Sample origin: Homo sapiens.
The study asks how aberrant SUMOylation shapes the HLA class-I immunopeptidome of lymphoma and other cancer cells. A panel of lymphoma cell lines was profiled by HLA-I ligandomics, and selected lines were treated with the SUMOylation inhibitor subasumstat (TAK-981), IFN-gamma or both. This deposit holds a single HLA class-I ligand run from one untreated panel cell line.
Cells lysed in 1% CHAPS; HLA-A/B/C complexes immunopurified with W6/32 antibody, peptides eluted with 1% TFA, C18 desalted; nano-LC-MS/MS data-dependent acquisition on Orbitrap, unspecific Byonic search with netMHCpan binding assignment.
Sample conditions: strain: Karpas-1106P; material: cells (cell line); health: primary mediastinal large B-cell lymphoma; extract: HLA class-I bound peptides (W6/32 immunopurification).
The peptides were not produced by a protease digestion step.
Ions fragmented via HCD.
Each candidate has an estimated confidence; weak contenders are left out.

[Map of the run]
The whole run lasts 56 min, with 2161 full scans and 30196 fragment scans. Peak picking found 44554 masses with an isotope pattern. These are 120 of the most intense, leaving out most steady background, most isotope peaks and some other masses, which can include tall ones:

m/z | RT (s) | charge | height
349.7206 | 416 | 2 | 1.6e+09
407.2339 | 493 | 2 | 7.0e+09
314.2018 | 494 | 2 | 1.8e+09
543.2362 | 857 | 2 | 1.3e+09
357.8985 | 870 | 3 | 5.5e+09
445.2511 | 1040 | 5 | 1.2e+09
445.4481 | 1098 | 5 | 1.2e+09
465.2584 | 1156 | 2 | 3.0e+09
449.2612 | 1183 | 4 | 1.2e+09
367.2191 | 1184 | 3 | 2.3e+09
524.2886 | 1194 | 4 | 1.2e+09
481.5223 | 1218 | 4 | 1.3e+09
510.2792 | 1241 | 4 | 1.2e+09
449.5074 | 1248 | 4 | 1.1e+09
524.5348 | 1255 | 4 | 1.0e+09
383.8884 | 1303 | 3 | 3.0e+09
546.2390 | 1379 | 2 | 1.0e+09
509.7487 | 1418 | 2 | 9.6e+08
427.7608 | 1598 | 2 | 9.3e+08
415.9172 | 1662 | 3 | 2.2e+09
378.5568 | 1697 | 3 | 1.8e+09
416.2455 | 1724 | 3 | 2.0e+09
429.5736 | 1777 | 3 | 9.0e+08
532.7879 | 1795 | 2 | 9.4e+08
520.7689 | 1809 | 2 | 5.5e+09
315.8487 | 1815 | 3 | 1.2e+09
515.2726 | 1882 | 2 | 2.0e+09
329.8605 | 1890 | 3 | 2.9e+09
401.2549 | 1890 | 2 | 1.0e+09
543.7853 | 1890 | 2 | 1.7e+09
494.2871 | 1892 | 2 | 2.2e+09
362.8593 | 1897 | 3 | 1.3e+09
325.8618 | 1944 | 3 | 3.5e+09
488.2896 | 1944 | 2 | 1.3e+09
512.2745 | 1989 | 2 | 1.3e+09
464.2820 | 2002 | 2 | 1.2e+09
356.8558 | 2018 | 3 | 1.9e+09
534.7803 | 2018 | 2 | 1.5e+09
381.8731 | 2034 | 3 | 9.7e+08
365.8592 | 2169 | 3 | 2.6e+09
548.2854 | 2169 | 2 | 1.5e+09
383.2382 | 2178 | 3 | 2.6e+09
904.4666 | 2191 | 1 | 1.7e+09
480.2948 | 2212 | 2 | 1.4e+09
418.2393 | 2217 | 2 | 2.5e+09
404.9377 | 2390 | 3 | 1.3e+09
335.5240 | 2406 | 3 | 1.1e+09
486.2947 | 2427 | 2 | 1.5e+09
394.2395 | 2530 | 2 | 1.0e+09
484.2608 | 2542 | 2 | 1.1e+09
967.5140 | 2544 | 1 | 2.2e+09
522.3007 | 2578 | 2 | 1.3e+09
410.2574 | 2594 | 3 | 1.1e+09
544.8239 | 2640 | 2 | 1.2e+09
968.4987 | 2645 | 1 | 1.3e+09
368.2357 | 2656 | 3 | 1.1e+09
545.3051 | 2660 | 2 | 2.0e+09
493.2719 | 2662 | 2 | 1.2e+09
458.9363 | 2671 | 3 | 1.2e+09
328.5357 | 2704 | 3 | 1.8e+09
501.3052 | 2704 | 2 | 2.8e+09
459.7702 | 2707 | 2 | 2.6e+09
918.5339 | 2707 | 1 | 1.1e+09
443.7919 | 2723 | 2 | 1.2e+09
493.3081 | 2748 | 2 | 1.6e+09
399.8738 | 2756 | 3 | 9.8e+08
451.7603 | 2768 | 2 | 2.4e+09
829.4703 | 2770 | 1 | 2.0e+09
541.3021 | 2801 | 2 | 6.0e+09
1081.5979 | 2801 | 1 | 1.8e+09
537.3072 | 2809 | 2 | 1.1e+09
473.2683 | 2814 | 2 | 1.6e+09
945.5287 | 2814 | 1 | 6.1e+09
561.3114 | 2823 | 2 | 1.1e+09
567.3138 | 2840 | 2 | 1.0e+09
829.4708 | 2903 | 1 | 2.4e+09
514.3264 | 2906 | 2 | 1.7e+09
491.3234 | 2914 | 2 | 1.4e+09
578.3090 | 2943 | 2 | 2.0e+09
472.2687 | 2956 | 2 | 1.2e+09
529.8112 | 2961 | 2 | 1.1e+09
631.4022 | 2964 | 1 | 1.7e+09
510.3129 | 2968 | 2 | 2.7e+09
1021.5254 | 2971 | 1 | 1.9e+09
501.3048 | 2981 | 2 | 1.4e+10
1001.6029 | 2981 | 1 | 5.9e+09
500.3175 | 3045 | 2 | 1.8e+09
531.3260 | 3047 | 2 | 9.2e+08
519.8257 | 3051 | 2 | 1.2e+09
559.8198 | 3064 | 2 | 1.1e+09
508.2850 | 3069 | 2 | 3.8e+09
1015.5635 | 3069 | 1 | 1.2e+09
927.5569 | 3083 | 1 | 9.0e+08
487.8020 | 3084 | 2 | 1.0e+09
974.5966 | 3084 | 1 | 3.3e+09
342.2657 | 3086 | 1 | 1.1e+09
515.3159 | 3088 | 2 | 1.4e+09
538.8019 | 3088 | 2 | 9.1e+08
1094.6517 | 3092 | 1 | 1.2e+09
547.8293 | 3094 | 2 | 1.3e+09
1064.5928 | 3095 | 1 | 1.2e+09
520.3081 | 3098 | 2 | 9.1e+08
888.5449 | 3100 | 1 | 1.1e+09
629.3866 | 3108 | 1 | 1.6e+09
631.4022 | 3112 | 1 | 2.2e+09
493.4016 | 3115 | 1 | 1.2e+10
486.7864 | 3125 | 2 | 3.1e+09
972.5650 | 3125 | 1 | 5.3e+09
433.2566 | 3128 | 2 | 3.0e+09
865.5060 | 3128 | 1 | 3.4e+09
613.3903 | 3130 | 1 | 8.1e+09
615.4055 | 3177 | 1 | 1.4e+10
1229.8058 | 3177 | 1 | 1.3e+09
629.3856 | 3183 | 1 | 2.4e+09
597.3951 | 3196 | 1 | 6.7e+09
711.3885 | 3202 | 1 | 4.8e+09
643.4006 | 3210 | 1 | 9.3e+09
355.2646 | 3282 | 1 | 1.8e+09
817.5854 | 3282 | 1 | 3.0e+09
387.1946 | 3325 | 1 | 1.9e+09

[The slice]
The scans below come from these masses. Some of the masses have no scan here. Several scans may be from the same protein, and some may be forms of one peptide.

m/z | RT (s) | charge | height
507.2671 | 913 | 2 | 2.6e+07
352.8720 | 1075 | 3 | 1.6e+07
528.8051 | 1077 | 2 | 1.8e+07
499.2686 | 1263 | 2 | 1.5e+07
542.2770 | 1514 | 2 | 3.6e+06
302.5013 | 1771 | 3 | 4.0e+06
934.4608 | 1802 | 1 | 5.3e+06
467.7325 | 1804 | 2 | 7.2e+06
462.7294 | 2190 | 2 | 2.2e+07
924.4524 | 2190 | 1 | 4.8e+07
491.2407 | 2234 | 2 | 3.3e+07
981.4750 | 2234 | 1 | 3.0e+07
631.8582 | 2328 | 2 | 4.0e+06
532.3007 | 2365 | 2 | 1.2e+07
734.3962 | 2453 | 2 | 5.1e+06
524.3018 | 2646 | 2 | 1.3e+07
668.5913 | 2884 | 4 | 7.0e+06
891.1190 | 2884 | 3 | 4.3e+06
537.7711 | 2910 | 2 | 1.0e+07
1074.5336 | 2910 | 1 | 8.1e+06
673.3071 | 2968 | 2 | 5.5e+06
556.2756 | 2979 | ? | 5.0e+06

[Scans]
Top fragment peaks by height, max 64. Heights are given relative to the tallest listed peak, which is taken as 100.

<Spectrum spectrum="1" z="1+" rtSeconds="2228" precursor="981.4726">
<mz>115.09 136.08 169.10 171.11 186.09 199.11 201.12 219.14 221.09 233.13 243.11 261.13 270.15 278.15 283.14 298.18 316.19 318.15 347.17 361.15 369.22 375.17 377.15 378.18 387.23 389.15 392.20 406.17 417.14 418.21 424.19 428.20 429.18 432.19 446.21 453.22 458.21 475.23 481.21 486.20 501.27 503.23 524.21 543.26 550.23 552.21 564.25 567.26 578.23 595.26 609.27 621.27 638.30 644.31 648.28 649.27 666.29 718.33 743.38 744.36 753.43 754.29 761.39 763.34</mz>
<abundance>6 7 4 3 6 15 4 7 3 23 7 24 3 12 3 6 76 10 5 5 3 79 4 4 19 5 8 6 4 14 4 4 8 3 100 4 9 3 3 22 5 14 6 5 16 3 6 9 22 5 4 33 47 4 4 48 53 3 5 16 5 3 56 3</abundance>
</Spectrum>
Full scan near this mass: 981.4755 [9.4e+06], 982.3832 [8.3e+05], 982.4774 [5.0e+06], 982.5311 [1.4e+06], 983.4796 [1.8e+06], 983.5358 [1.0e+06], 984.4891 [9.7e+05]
Annotated peaks: y2+ +TV 219.14 | y3+ +P 316.19 | y4+ +A 387.23 | y5+ +N 501.27 | y7+ +PY 761.39 | b2+ +GY 221.09 | b3+ +P 318.15 | b4+ +Y 481.21 | b5+ +N 595.26 | b6+ +A 666.29 | b7+ +P 763.34 | y2-H2O+ 201.12 | y3-H2O+ 298.18 | y4-H2O+ 369.22 | y7-H2O+ 743.38 | y7-NH3+ 744.36 | b5-NH3+ 578.23 | b6-H2O+ 648.28 | b6-NH3+ 649.27 | a4+ 453.22 | a5+ 567.26 | a6+ 638.30 | internal-APT 270.15 | internal-NAP 283.14 | internal-PYN 375.17 | internal-YPY 424.19 | internal-PYNA 446.21 | internal-PYNAP 543.26 | internal-PYNAPT 644.31 | Imm-Y 136.08
Sequence: GYPYNAPTV [0.99]
From: Ubiquitin-conjugating enzyme E2 C (UBE2C, O00762)

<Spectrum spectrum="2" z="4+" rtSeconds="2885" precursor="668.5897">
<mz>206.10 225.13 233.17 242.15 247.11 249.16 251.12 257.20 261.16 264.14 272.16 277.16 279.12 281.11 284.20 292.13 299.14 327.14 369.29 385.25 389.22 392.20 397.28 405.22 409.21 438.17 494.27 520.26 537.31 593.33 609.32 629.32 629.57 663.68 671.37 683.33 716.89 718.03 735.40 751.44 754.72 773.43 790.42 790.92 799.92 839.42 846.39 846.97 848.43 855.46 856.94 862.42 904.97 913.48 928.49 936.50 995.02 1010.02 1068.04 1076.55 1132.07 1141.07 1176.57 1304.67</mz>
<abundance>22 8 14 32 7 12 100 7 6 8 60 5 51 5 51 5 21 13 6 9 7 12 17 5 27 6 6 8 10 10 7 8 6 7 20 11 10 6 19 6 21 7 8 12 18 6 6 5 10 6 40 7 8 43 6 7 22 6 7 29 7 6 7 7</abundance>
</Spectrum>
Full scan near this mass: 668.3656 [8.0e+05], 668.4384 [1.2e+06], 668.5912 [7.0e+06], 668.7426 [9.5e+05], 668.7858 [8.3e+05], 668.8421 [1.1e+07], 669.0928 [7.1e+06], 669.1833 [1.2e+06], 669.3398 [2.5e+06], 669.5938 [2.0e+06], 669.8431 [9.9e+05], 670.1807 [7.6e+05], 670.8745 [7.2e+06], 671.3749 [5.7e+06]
Annotated peaks: y2+ +FD 281.11 | y3+ +K 409.21 | y4+ +K 537.31 | y6+ +TL 751.44 | y11++ 671.37 | y12++ +Q 735.40 | y13++ +E 799.92 | y14++ +N 856.94 | y15++ +L 913.48 | y15+++ 609.32 | y16++ +Y 995.02 | y16+++ 663.68 | y17++ +Y 1076.55 | y17+++ 718.03 | b2+ +MF 279.12 | b3+ +L 392.20 | b4+ +Q 520.26 | b5+ +Y 683.33 | b6+ +Y 846.39 | b18++ 1132.07 | y13-H2O++ 790.92 | y14-NH3++ 848.43 | y15-NH3++ 904.97 | a2+ 251.12 | internal-FL-CO 233.17 | internal-LQ 242.15 | internal-YL-CO 249.16 | internal-KK 257.20 | internal-FL 261.16 | internal-QY-CO 264.14 | internal-YL 277.16 | internal-QY 292.13 | internal-YY-CO 299.14 | internal-YY 327.14 | internal-FLQ 389.22 | internal-LQY 405.22
Sequence: MFLQYYLNEQGDRVYTLKKFD [0.99]
From: H/ACA ribonucleoprotein complex subunit 3 (NOP10, Q9NPE3)

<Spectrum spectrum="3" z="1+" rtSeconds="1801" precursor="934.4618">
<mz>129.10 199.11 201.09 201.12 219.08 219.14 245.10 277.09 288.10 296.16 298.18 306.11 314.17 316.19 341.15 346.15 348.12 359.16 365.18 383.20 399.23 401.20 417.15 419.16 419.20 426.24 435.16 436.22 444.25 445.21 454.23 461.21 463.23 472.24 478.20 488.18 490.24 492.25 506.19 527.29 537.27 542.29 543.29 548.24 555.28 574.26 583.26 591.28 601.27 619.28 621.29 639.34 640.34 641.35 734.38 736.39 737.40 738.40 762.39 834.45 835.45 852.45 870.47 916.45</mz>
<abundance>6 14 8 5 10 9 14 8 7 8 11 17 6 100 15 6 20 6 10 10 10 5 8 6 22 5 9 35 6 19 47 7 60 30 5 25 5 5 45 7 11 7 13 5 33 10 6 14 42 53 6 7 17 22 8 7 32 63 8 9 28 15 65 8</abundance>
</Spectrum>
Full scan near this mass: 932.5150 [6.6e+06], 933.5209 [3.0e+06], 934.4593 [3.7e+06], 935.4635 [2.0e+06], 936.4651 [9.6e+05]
Annotated peaks: y2+ +TV 219.14 | y3+ +P 316.19 | y4+ +M[Oxidation] 463.23 | y6+ +SA 621.29 | y7+ +L 734.38 | b2+ +EA 201.09 | b3+ +L 314.17 | b4+ +S 401.20 | b5+ +A 472.24 | b6+ +M[Oxidation] 619.28 | y2-H2O+ 201.12 | y3-H2O+ 298.18 | y4-CH4SO+ 399.23 | y4-H2O+ 445.21 | b4-H2O+ 383.20 | b5-H2O+ 454.23 | b6-CH4SO+ 555.28 | b6-H2O+ 601.27 | a5+ 444.25 | a6+ 591.28 | precursor-CH4SO+ 870.47 | precursor-H2O+ 916.45 | internal-SAM[Oxidation]-H2O 288.10 | internal-SAM[Oxidation] 306.11 | internal-M[Oxidation]PT 346.15 | internal-LSAM[Oxidation] 419.20
Sequence: EALSAM[Oxidation]PTV [0.99]
From: Antigen peptide transporter 1 (TAP1, Q03518)

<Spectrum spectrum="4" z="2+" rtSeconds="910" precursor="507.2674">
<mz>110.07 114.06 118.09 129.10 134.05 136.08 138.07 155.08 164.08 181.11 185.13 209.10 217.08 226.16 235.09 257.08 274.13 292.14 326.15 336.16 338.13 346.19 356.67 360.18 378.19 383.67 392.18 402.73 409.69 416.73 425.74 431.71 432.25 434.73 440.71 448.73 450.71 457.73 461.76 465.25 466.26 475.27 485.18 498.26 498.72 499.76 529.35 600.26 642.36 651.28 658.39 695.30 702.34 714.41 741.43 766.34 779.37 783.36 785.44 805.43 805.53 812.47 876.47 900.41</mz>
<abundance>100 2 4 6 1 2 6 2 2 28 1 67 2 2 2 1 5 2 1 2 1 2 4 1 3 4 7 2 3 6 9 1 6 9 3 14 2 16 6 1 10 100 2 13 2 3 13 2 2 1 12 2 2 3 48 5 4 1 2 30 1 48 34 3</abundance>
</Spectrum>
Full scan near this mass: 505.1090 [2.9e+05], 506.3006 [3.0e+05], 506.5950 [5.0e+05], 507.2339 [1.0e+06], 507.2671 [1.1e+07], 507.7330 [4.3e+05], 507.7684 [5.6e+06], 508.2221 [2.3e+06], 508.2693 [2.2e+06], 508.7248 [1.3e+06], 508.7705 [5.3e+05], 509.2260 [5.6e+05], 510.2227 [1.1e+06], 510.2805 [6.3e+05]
Annotated peaks: y1+ +V 118.09 | y5+ 529.35 | y6+ +E 658.39 | y7+ +M[Oxidation] 805.43 | y8+ +A 876.47 | b2+ +HA 209.10 | b4+ +M[Oxidation]E 485.18 | b6++ +AR 356.67 | b7+ +A 783.36 | b7++ 392.18 | b8++ +I 448.73 | y7-CH4SO+ 741.43 | y8-CH4SO+ 812.47 | b3-CH4SO+ 292.14 | b3-H2O+ 338.13 | b6-NH3+ 695.30 | b7-NH3+ 766.34 | b7-NH3++ 383.67 | a2+ 181.11 | precursor-CH4SO++ 475.27 | precursor-H2O++ 498.26 | internal-AI 185.13 | Imm-H 110.07
Sequence: HAM[Oxidation]EARAIV [0.99]
From: Transformation/transcription domain-associated protein (TRRAP, Q9Y4A5)

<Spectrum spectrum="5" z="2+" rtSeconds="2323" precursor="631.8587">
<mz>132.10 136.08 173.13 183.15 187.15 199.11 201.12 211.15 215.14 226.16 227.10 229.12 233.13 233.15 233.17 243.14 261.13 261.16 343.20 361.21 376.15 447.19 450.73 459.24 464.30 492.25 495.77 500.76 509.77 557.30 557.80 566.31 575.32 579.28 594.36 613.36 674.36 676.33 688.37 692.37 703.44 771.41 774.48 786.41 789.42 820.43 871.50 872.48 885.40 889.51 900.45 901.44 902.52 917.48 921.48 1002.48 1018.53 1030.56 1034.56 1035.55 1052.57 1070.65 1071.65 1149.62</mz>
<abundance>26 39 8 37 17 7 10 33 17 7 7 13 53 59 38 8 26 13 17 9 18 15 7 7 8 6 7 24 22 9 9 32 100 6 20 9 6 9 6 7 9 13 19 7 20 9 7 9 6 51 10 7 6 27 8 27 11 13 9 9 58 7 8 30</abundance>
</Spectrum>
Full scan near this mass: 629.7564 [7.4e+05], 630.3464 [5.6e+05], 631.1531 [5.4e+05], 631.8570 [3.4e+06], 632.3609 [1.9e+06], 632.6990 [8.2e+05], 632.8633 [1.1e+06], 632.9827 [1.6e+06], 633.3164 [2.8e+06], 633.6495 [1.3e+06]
Annotated peaks: y1+ +I 132.10 | y2+ +T 233.15 | y3+ +Q 361.21 | y6+ +KTI 703.44 | y7+ +A 774.48 | y8+ +D 889.51 | y9+ +Y 1052.57 | y10+ +P 1149.62 | y10++ 575.32 | b2+ +IP 211.15 | b6+ 688.37 | b7+ +T 789.42 | b9+ +IQ 1030.56 | b10++ +T 566.31 | y2-H2O+ 215.14 | y3-H2O+ 343.20 | y8-H2O+ 871.50 | y8-NH3+ 872.48 | y9-H2O+ 1034.56 | y9-NH3+ 1035.55 | b7-H2O+ 771.41 | b10-H2O++ 557.30 | b10-NH3++ 557.80 | a2+ 183.15 | internal-PY-CO 233.13 | internal-PY 261.13 | internal-PYD 376.15 | internal-PYDA 447.19 | internal-PYDAKT 676.33 | Imm-Y 136.08
Sequence: IPYDAKTIQTI [0.99]
From: Leucine-rich repeat and coiled-coil domain-containing protein 1 (LRRCC1, Q9C099)

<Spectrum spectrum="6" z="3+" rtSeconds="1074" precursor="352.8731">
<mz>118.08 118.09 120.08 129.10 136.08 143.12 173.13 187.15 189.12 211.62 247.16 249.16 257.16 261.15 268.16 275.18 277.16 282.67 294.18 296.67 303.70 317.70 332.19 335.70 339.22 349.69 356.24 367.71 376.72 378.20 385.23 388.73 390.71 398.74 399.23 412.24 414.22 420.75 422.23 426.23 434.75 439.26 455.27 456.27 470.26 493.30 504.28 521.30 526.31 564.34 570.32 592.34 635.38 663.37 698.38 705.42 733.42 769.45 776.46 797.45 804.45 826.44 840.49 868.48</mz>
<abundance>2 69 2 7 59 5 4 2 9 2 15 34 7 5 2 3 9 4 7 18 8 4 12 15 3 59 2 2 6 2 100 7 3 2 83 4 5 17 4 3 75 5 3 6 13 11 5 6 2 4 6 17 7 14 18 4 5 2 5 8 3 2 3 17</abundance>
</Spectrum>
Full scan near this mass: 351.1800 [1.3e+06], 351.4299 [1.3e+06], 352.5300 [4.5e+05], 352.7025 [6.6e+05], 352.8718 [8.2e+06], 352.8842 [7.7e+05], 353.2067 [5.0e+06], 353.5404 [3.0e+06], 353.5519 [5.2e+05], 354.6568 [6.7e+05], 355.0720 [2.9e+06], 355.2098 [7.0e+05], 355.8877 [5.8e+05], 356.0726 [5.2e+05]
Annotated peaks: y1+ +V 118.09 | y2+ +A 189.12 | b2+ +YL 277.16 | b3+ +H 414.22 | b4+ +R 570.32 | b5+ +Q 698.38 | b5++ 349.69 | b6+ +V 797.45 | b6++ 399.23 | b7+ +A 868.48 | b7++ 434.75 | b8++ +A 470.26 | b6-NH3++ 390.71 | b7-NH3++ 426.23 | a2+ 249.16 | a6+ 769.45 | a7+ 840.49 | internal-HRQ 422.23 | internal-RQVA 455.27 | internal-HRQV 521.30 | Imm-Y 136.08
Sequence: YLHRQVAAV [0.99]
From: Antigen peptide transporter 1 (TAP1, Q03518)

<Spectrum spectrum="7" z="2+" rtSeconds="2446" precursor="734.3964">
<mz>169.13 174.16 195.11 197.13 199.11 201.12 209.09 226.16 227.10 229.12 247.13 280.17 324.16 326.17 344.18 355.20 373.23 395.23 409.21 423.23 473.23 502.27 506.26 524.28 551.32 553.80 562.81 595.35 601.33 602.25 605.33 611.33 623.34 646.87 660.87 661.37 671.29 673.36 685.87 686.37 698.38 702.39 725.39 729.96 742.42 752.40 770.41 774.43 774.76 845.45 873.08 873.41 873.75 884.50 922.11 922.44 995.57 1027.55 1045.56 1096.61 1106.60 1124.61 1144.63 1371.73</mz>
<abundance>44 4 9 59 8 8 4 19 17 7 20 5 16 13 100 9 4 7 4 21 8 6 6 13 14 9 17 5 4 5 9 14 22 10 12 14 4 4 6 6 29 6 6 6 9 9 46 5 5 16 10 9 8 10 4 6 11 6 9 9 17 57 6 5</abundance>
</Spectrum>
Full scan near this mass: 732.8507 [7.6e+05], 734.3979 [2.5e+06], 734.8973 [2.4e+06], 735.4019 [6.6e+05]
Annotated peaks: y2+ +VE 247.13 | y3+ +P 344.18 | y4+ +E 473.23 | y5+ +K 601.33 | y6+ +P 698.38 | y7+ +F 845.45 | y9+ +TV 1045.56 | y10+ +V 1144.63 | y12++ +PE 685.87 | b2+ +PP 195.11 | b3+ +E 324.16 | b4+ +V 423.23 | b5+ +T 524.28 | b6+ +V 623.34 | b7+ +F 770.41 | b9+ +PK 995.57 | b10+ +E 1124.61 | b10++ 562.81 | b11++ +P 611.33 | b12++ +V 660.87 | y2-H2O+ 229.12 | y3-H2O+ 326.17 | y9-H2O+ 1027.55 | b5-H2O+ 506.26 | b6-H2O+ 605.33 | b7-H2O+ 752.40 | b10-H2O+ 1106.60 | b10-H2O++ 553.80 | a4+ 395.23 | a6+ 595.35 | a7+ 742.42 | a10+ 1096.61 | precursor-H2O++ 725.39 | internal-PV-CO 169.13 | internal-PV 197.13 | internal-PE-CO 199.11 | internal-VT 201.12 | internal-PE-H2O 209.09 | internal-PK 226.16 | internal-PE 227.10 | internal-PKE 355.20 | internal-FPK 373.23 | internal-FPKE 502.27 | internal-PKEPV 551.32 | internal-PEVTVF 673.36 | b12++ isotope 661.37 | y12++ isotope 686.37
Sequence: PPEVTVFPKEPVE [0.99]
From: HLA class II histocompatibility antigen, DP alpha 1 chain (HLA-DPA1, P20036)

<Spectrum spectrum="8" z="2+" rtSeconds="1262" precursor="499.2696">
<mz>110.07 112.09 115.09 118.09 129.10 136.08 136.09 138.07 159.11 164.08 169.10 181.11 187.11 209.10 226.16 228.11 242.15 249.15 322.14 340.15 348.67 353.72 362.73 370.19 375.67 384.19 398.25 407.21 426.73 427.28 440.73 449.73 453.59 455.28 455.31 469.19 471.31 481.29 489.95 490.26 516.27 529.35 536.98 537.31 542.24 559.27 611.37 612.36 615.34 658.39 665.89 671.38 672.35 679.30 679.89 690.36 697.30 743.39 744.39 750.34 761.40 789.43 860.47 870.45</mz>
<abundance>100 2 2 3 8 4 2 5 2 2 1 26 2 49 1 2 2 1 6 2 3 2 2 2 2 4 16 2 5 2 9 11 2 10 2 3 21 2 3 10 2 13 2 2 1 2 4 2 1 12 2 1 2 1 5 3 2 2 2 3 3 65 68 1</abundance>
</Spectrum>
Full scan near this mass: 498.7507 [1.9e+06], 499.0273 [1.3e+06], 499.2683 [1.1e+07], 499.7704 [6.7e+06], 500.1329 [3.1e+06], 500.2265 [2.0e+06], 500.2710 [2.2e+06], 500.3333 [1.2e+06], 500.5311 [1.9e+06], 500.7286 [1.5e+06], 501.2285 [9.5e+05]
Compared with scan 4, the neutral mass is about 16.00 Da lighter. The peaks in common include scan 4's b2+, y1+, y5+ and y6+. Moved by the same mass, divided by the ion's charge: that scan's b4+ to 469.19, b6++ to 348.67, b7++ to 384.19, b8++ to 440.73, y7+ to 789.43.
Annotated peaks: y1+ +V 118.09 | y5+ 529.35 | y6+ +E 658.39 | y7+ +M 789.43 | y8+ +A 860.47 | b2+ +HA 209.10 | b3+ +M 340.15 | b4+ +E 469.19 | b6++ +AR 348.67 | b7++ +A 384.19 | b8++ +I 440.73 | b3-H2O+ 322.14 | b6-NH3+ 679.30 | b7-NH3+ 750.34 | b7-NH3++ 375.67 | a2+ 181.11 | precursor-H2O++ 490.26 | Imm-H 110.07 | Imm-R-NH3 112.09
Sequence: HAMEARAIV [0.99]
From: Transformation/transcription domain-associated protein (TRRAP, Q9Y4A5)

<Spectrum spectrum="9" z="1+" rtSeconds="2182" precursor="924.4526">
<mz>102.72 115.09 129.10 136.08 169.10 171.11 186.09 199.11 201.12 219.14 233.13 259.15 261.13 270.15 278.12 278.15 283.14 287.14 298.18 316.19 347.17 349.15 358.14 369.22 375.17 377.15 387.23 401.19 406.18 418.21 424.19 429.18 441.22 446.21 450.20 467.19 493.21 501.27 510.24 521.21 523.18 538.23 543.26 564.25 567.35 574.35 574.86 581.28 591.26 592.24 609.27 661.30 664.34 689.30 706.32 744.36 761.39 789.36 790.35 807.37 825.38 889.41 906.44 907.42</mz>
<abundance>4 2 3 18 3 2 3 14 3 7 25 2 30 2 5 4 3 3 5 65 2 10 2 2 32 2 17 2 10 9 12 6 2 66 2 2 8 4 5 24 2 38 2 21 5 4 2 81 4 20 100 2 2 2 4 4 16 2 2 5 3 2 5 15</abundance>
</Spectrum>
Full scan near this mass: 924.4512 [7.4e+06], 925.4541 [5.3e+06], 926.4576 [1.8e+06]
Compared with scan 1, the neutral mass is about 57.02 Da lighter. Recurring here: that scan's y2+, y3+, y4+, y5+ and y7+. Shifted by that mass: that scan's b3+ to 261.13 (b2+ here), b4+ to 424.19 (b3+ here), b5+ to 538.23 (b4+ here), b6+ to 609.27 (b5+ here), b7+ to 706.32 (b6+ here).
Annotated peaks: y2+ +TV 219.14 | y3+ +P 316.19 | y4+ +A 387.23 | y5+ +N 501.27 | y6+ +Y 664.34 | y7+ +P 761.39 | b2+ +YP 261.13 | b3+ +Y 424.19 | b4+ +N 538.23 | b5+ +A 609.27 | b6+ +P 706.32 | b7+ +T 807.37 | y2-H2O+ 201.12 | y3-H2O+ 298.18 | y4-H2O+ 369.22 | y7-NH3+ 744.36 | b4-NH3+ 521.21 | b5-H2O+ 591.26 | b5-NH3+ 592.24 | b6-NH3+ 689.30 | b7-H2O+ 789.36 | b7-NH3+ 790.35 | a2+ 233.13 | a4+ 510.24 | a5+ 581.28 | precursor-H2O+ 906.44 | precursor-NH3+ 907.42 | internal-AP 169.10 | internal-PT-CO 171.11 | internal-NA 186.09 | internal-PT 199.11 | internal-APT 270.15 | internal-YN 278.12 | internal-NAP 283.14 | internal-YNA 349.15 | internal-PYN 375.17 | internal-PYNA 446.21 | internal-PYNAP 543.26 | Imm-Y 136.08
Sequence: YPYNAPTV [0.99]
From: Ubiquitin-conjugating enzyme E2 C (UBE2C, O00762)

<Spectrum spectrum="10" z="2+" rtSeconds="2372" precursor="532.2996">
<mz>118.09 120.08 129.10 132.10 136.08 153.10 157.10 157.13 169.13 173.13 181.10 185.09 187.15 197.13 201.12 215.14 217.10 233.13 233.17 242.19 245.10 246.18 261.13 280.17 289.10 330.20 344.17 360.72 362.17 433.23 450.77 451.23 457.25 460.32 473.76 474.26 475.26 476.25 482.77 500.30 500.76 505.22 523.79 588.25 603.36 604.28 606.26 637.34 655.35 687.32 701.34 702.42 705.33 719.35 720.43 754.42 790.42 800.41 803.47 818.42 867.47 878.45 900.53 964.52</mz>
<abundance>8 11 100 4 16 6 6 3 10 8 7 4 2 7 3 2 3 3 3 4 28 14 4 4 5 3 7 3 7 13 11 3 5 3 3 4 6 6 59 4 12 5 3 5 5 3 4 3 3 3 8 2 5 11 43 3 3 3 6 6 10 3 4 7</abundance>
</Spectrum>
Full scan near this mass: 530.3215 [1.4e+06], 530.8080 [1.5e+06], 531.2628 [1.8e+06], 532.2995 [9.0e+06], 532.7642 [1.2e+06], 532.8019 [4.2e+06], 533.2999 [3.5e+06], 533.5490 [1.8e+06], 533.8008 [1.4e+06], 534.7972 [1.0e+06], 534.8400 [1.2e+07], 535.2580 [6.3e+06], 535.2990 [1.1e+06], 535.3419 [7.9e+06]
Annotated peaks: y1+ +V 118.09 | y2+ +K 246.18 | y4+ +TL 460.32 | y6+ +PY 720.43 | y6++ 360.72 | y7+ +M[Oxidation] 867.47 | y8+ +P 964.52 | y8++ 482.77 | b2+ +VP 197.13 | b3+ +M[Oxidation] 344.17 | b5+ +PY 604.28 | b6+ +T 705.33 | b7+ +L 818.42 | b8++ +K 473.76 | y6-H2O+ 702.42 | y7-CH4SO+ 803.47 | y8-CH4SO+ 900.53 | y8-CH4SO++ 450.77 | y8-NH3++ 474.26 | b3-CH4SO+ 280.17 | b6-H2O+ 687.32 | b7-CH4SO+ 754.42 | b7-H2O+ 800.41 | a2+ 169.13 | a7+ 790.42 | precursor-CH4SO++ 500.30 | precursor-NH3++ 523.79 | internal-PYT 362.17 | internal-PYTL 475.26 | internal-PM[Oxidation]PY 505.22 | internal-PYTLK 603.36 | internal-PM[Oxidation]PYT 606.26 | internal-PM[Oxidation]PYTL 719.35 | Imm-Y 136.08
Sequence: VPM[Oxidation]PYTLKV [0.99]
From: Neutrophil cytosol factor 2 (NCF2, P19878)

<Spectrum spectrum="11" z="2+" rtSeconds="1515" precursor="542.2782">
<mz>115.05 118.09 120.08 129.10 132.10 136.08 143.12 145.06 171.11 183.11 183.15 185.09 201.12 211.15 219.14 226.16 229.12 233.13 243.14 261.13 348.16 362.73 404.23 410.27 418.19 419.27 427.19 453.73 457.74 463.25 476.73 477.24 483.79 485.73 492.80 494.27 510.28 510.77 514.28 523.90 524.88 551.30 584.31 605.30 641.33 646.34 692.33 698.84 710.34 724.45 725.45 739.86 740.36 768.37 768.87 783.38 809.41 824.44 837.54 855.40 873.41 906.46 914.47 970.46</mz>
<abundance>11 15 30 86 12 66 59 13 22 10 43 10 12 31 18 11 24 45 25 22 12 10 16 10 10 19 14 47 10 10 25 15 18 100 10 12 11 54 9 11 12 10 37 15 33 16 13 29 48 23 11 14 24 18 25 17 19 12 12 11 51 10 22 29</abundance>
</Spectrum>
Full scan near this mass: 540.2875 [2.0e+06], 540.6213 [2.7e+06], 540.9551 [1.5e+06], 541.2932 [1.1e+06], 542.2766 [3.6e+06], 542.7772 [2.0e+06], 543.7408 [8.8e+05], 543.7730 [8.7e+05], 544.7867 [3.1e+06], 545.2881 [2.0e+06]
Annotated peaks: y1+ +V 118.09 | y2+ +T 219.14 | y4+ +KM[Oxidation] 494.27 | y6+ +SE 710.34 | y7+ +Y 873.41 | y8+ +P 970.46 | y8++ 485.73 | b2+ +LP 211.15 | y2-H2O+ 201.12 | y3-H2O+ 348.16 | y4-NH3+ 477.24 | y5-H2O+ 605.30 | y6-CH4SO+ 646.34 | y6-H2O+ 692.33 | y7-CH4SO+ 809.41 | y7-H2O+ 855.40 | y8-CH4SO+ 906.46 | y8-CH4SO++ 453.73 | y8-H2O++ 476.73 | a2+ 183.15 | precursor-CH4SO++ 510.28 | Imm-Y 136.08
Sequence: LPYSEKM[Oxidation]TV [0.98]
From: Structural maintenance of chromosomes protein 5 (SMC5, Q8IY18)

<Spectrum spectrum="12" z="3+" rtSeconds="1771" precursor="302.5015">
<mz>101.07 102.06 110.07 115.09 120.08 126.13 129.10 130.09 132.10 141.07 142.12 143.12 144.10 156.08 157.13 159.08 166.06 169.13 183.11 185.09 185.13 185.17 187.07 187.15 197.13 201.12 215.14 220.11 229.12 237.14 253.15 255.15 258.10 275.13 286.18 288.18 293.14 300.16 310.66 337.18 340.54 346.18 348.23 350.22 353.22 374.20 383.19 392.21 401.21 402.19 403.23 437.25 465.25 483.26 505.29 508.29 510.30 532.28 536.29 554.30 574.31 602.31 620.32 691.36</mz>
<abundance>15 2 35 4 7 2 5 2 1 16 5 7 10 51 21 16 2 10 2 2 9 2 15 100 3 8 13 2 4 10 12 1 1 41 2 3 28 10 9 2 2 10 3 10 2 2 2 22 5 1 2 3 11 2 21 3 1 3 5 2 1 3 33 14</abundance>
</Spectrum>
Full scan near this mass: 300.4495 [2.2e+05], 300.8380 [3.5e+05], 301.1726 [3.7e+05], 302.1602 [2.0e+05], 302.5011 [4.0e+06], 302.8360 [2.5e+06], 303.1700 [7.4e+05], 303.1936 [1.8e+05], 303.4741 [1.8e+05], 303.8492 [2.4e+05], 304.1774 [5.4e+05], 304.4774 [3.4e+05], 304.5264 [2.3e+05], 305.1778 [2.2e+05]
Annotated peaks: y1+ +H 156.08 | y2+ +H 293.14 | y3+ +V 392.21 | y4+ +L 505.29 | y4++ 253.15 | y5+ +D 620.32 | y5++ 310.66 | y6+ +A 691.36 | y6++ 346.18 | b2+ +TL 215.14 | b3+ +A 286.18 | b4+ +D 401.21 | y2-H2O+ 275.13 | y3-H2O+ 374.20 | y5-H2O+ 602.31 | y6-H2O++ 337.18 | b2-H2O+ 197.13 | b4-H2O+ 383.19 | a2+ 187.15 | internal-LA-CO 157.13 | internal-AD-CO 159.08 | internal-LA 185.13 | internal-AD 187.07 | internal-DL-CO 201.12 | internal-DL 229.12 | internal-VH 237.14 | internal-LAD 300.16 | internal-LVH 350.22 | internal-DLVH 465.25 | Imm-H 110.07
Sequence: TLADLVHH [0.99]
From: Transformation/transcription domain-associated protein (TRRAP, Q9Y4A5)

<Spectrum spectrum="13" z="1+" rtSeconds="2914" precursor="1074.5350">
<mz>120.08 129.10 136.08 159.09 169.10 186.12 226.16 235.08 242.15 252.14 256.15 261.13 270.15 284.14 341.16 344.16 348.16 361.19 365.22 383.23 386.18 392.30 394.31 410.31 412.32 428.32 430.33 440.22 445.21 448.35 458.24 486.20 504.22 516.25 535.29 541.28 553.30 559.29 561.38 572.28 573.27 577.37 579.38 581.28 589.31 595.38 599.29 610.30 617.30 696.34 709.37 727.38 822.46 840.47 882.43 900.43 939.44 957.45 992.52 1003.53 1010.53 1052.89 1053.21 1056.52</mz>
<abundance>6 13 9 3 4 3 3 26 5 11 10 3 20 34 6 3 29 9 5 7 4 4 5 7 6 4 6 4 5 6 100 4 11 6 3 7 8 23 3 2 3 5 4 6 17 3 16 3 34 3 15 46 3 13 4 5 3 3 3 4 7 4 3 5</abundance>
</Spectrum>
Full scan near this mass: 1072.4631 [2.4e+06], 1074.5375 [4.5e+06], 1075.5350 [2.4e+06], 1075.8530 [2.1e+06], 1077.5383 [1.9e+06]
Annotated peaks: y3+ +WGV 361.19 | y4+ +P 458.24 | y5+ +T 559.29 | y7+ +PA 727.38 | y8+ +L 840.47 | b2+ +SM[Oxidation] 235.08 | b3+ +L 348.16 | b4+ +P 445.21 | b5+ +A 516.25 | b6+ +T 617.30 | b8+ +PW 900.43 | b9+ +G 957.45 | y5-H2O+ 541.28 | y7-H2O+ 709.37 | y8-H2O+ 822.46 | b6-CH4SO+ 553.30 | b6-H2O+ 599.29 | b7-H2O+ 696.34 | b8-H2O+ 882.43 | b9-H2O+ 939.44 | a6+ 589.31 | precursor-H2O+ 1056.52 | internal-PA 169.10 | internal-PAT-H2O 252.14 | internal-PW-CO 256.15 | internal-M[Oxidation]L 261.13 | internal-PAT 270.15 | internal-PW 284.14 | internal-PWG 341.16 | internal-LPAT 383.23 | internal-PATPWG 610.30 | Imm-W 159.09
Sequence: SM[Oxidation]LPATPWGV [0.99]
From: Bifunctional methylenetetrahydrofolate dehydrogenase/cyclohydrolase, mitochondrial (MTHFD2, P13995)

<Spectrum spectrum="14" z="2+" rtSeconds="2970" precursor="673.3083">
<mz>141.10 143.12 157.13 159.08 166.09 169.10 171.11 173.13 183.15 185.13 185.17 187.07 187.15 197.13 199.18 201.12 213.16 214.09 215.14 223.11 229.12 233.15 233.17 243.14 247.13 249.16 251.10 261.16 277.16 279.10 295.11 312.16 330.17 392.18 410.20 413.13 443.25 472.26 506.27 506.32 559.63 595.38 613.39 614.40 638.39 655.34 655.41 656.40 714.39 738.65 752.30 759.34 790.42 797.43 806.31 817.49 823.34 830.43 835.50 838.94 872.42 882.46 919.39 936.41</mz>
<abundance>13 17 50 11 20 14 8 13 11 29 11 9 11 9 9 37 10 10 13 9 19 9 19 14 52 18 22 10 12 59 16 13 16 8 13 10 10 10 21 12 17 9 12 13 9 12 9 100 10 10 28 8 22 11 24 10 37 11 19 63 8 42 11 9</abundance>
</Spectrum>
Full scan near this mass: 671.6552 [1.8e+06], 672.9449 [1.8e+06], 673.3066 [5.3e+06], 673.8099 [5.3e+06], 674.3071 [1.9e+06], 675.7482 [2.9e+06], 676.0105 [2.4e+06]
Annotated peaks: y2+ +DI 247.13 | y3+ +Y 410.20 | b2+ +FM[Oxidation] 295.11 | b6+ 752.30 | b7+ +A 823.34 | b8+ +I 936.41 | y2-H2O+ 229.12 | y3-H2O+ 392.18 | b7-CH4SO+ 759.34 | b7-NH3+ 806.31 | b8-CH4SO+ 872.42 | b8-NH3+ 919.39
Sequence: FM[Oxidation]VDNEAIYDI [0.99]
From: Tubulin alpha-1A chain (TUBA1A, Q71U36) (or a close relative)

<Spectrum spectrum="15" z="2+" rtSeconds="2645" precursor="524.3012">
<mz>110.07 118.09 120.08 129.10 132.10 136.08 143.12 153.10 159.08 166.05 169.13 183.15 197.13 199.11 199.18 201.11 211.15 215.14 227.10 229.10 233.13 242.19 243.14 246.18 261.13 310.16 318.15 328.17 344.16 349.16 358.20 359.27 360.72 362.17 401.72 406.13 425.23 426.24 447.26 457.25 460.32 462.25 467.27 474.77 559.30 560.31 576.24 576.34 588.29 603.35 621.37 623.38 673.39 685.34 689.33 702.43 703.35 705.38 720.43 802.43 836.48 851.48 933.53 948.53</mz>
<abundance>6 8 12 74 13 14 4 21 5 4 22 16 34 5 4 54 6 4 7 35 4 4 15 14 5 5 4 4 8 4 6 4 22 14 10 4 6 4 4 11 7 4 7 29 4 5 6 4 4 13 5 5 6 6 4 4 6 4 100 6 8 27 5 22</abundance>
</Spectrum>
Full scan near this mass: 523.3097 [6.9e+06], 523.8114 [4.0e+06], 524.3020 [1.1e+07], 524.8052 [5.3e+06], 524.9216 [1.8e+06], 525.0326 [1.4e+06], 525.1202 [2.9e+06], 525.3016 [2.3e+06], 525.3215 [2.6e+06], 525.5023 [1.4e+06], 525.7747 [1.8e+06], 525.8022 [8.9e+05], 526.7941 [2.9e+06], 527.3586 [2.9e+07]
Against scan 10, the neutral mass is about 16.00 Da lighter. The peaks in common include scan 10's b2+, y1+, y2+, y4+, y6+ and y6++. Moved by the same mass: that scan's b3+ to 328.17, b5+ to 588.29, b7+ to 802.43, y7+ to 851.48, y8+ to 948.53.
Annotated peaks: y1+ +V 118.09 | y2+ +K 246.18 | y3+ +L 359.27 | y4+ +T 460.32 | y5+ +Y 623.38 | y6+ +P 720.43 | y6++ 360.72 | y7+ +M 851.48 | y7++ 426.24 | y8+ +P 948.53 | y8++ 474.77 | b2+ +VP 197.13 | b3+ +M 328.17 | b5+ +PY 588.29 | b7+ +TL 802.43 | y6-H2O+ 702.43 | b3-H2O+ 310.16 | b8-NH3++ 457.25 | a2+ 169.13 | internal-PM-CO 201.11 | internal-TL 215.14 | internal-PM 229.10 | internal-PY-CO 233.13 | internal-LK 242.19 | internal-PY 261.13 | internal-PYT-H2O 344.16 | internal-PYT 362.17 | internal-PYTLK 603.35 | internal-PMPYTL 703.35 | Imm-Y 136.08
Sequence: VPMPYTLKV [0.99]
From: Neutrophil cytosol factor 2 (NCF2, P19878)

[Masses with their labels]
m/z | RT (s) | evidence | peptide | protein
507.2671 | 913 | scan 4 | HAM[Oxidation]EARAIV | TRRAP
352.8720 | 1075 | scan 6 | YLHRQVAAV | TAP1
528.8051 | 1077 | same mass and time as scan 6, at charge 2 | YLHRQVAAV | TAP1
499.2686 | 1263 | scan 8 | HAMEARAIV | TRRAP
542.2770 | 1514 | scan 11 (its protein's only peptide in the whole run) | LPYSEKM[Oxidation]TV | SMC5 (rests on one peptide)
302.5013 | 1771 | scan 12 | TLADLVHH | TRRAP
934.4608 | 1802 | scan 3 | EALSAM[Oxidation]PTV | TAP1
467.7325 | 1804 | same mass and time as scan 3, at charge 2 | EALSAM[Oxidation]PTV | TAP1
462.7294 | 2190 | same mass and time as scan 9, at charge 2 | YPYNAPTV | UBE2C
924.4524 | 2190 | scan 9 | YPYNAPTV | UBE2C
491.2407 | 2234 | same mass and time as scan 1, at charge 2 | GYPYNAPTV | UBE2C
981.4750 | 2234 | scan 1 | GYPYNAPTV | UBE2C
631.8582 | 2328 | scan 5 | IPYDAKTIQTI | LRRCC1
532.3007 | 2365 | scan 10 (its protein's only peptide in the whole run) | VPM[Oxidation]PYTLKV | NCF2 (rests on one peptide)
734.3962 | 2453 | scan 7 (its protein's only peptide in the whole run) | PPEVTVFPKEPVE | HLA-DPA1 (rests on one peptide)
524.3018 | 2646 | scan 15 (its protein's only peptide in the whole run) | VPMPYTLKV | NCF2 (rests on one peptide)
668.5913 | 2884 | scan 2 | MFLQYYLNEQGDRVYTLKKFD | NOP10
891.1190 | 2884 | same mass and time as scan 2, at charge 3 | MFLQYYLNEQGDRVYTLKKFD | NOP10
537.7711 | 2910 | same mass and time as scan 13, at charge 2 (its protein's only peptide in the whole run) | SM[Oxidation]LPATPWGV | MTHFD2 (rests on one peptide)
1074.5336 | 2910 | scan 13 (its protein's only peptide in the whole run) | SM[Oxidation]LPATPWGV | MTHFD2 (rests on one peptide)
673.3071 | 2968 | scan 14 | FM[Oxidation]VDNEAIYDI | TUBA1A (or a close relative)
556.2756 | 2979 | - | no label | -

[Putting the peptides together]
- Scans 1 and 9: 2 peptides of Ubiquitin-conjugating enzyme E2 C (UBE2C, O00762). These scans cover residues 88-96 of its 179 residues.
- Scans 3 and 6: 2 peptides of Antigen peptide transporter 1 (TAP1, Q03518). These scans cover residues 369-377 and 576-584 of its 748 residues.
- Scans 4, 8 and 12: 2 peptides of Transformation/transcription domain-associated protein (TRRAP, Q9Y4A5). These scans cover residues 378-385 and 1912-1920 of its 3859 residues.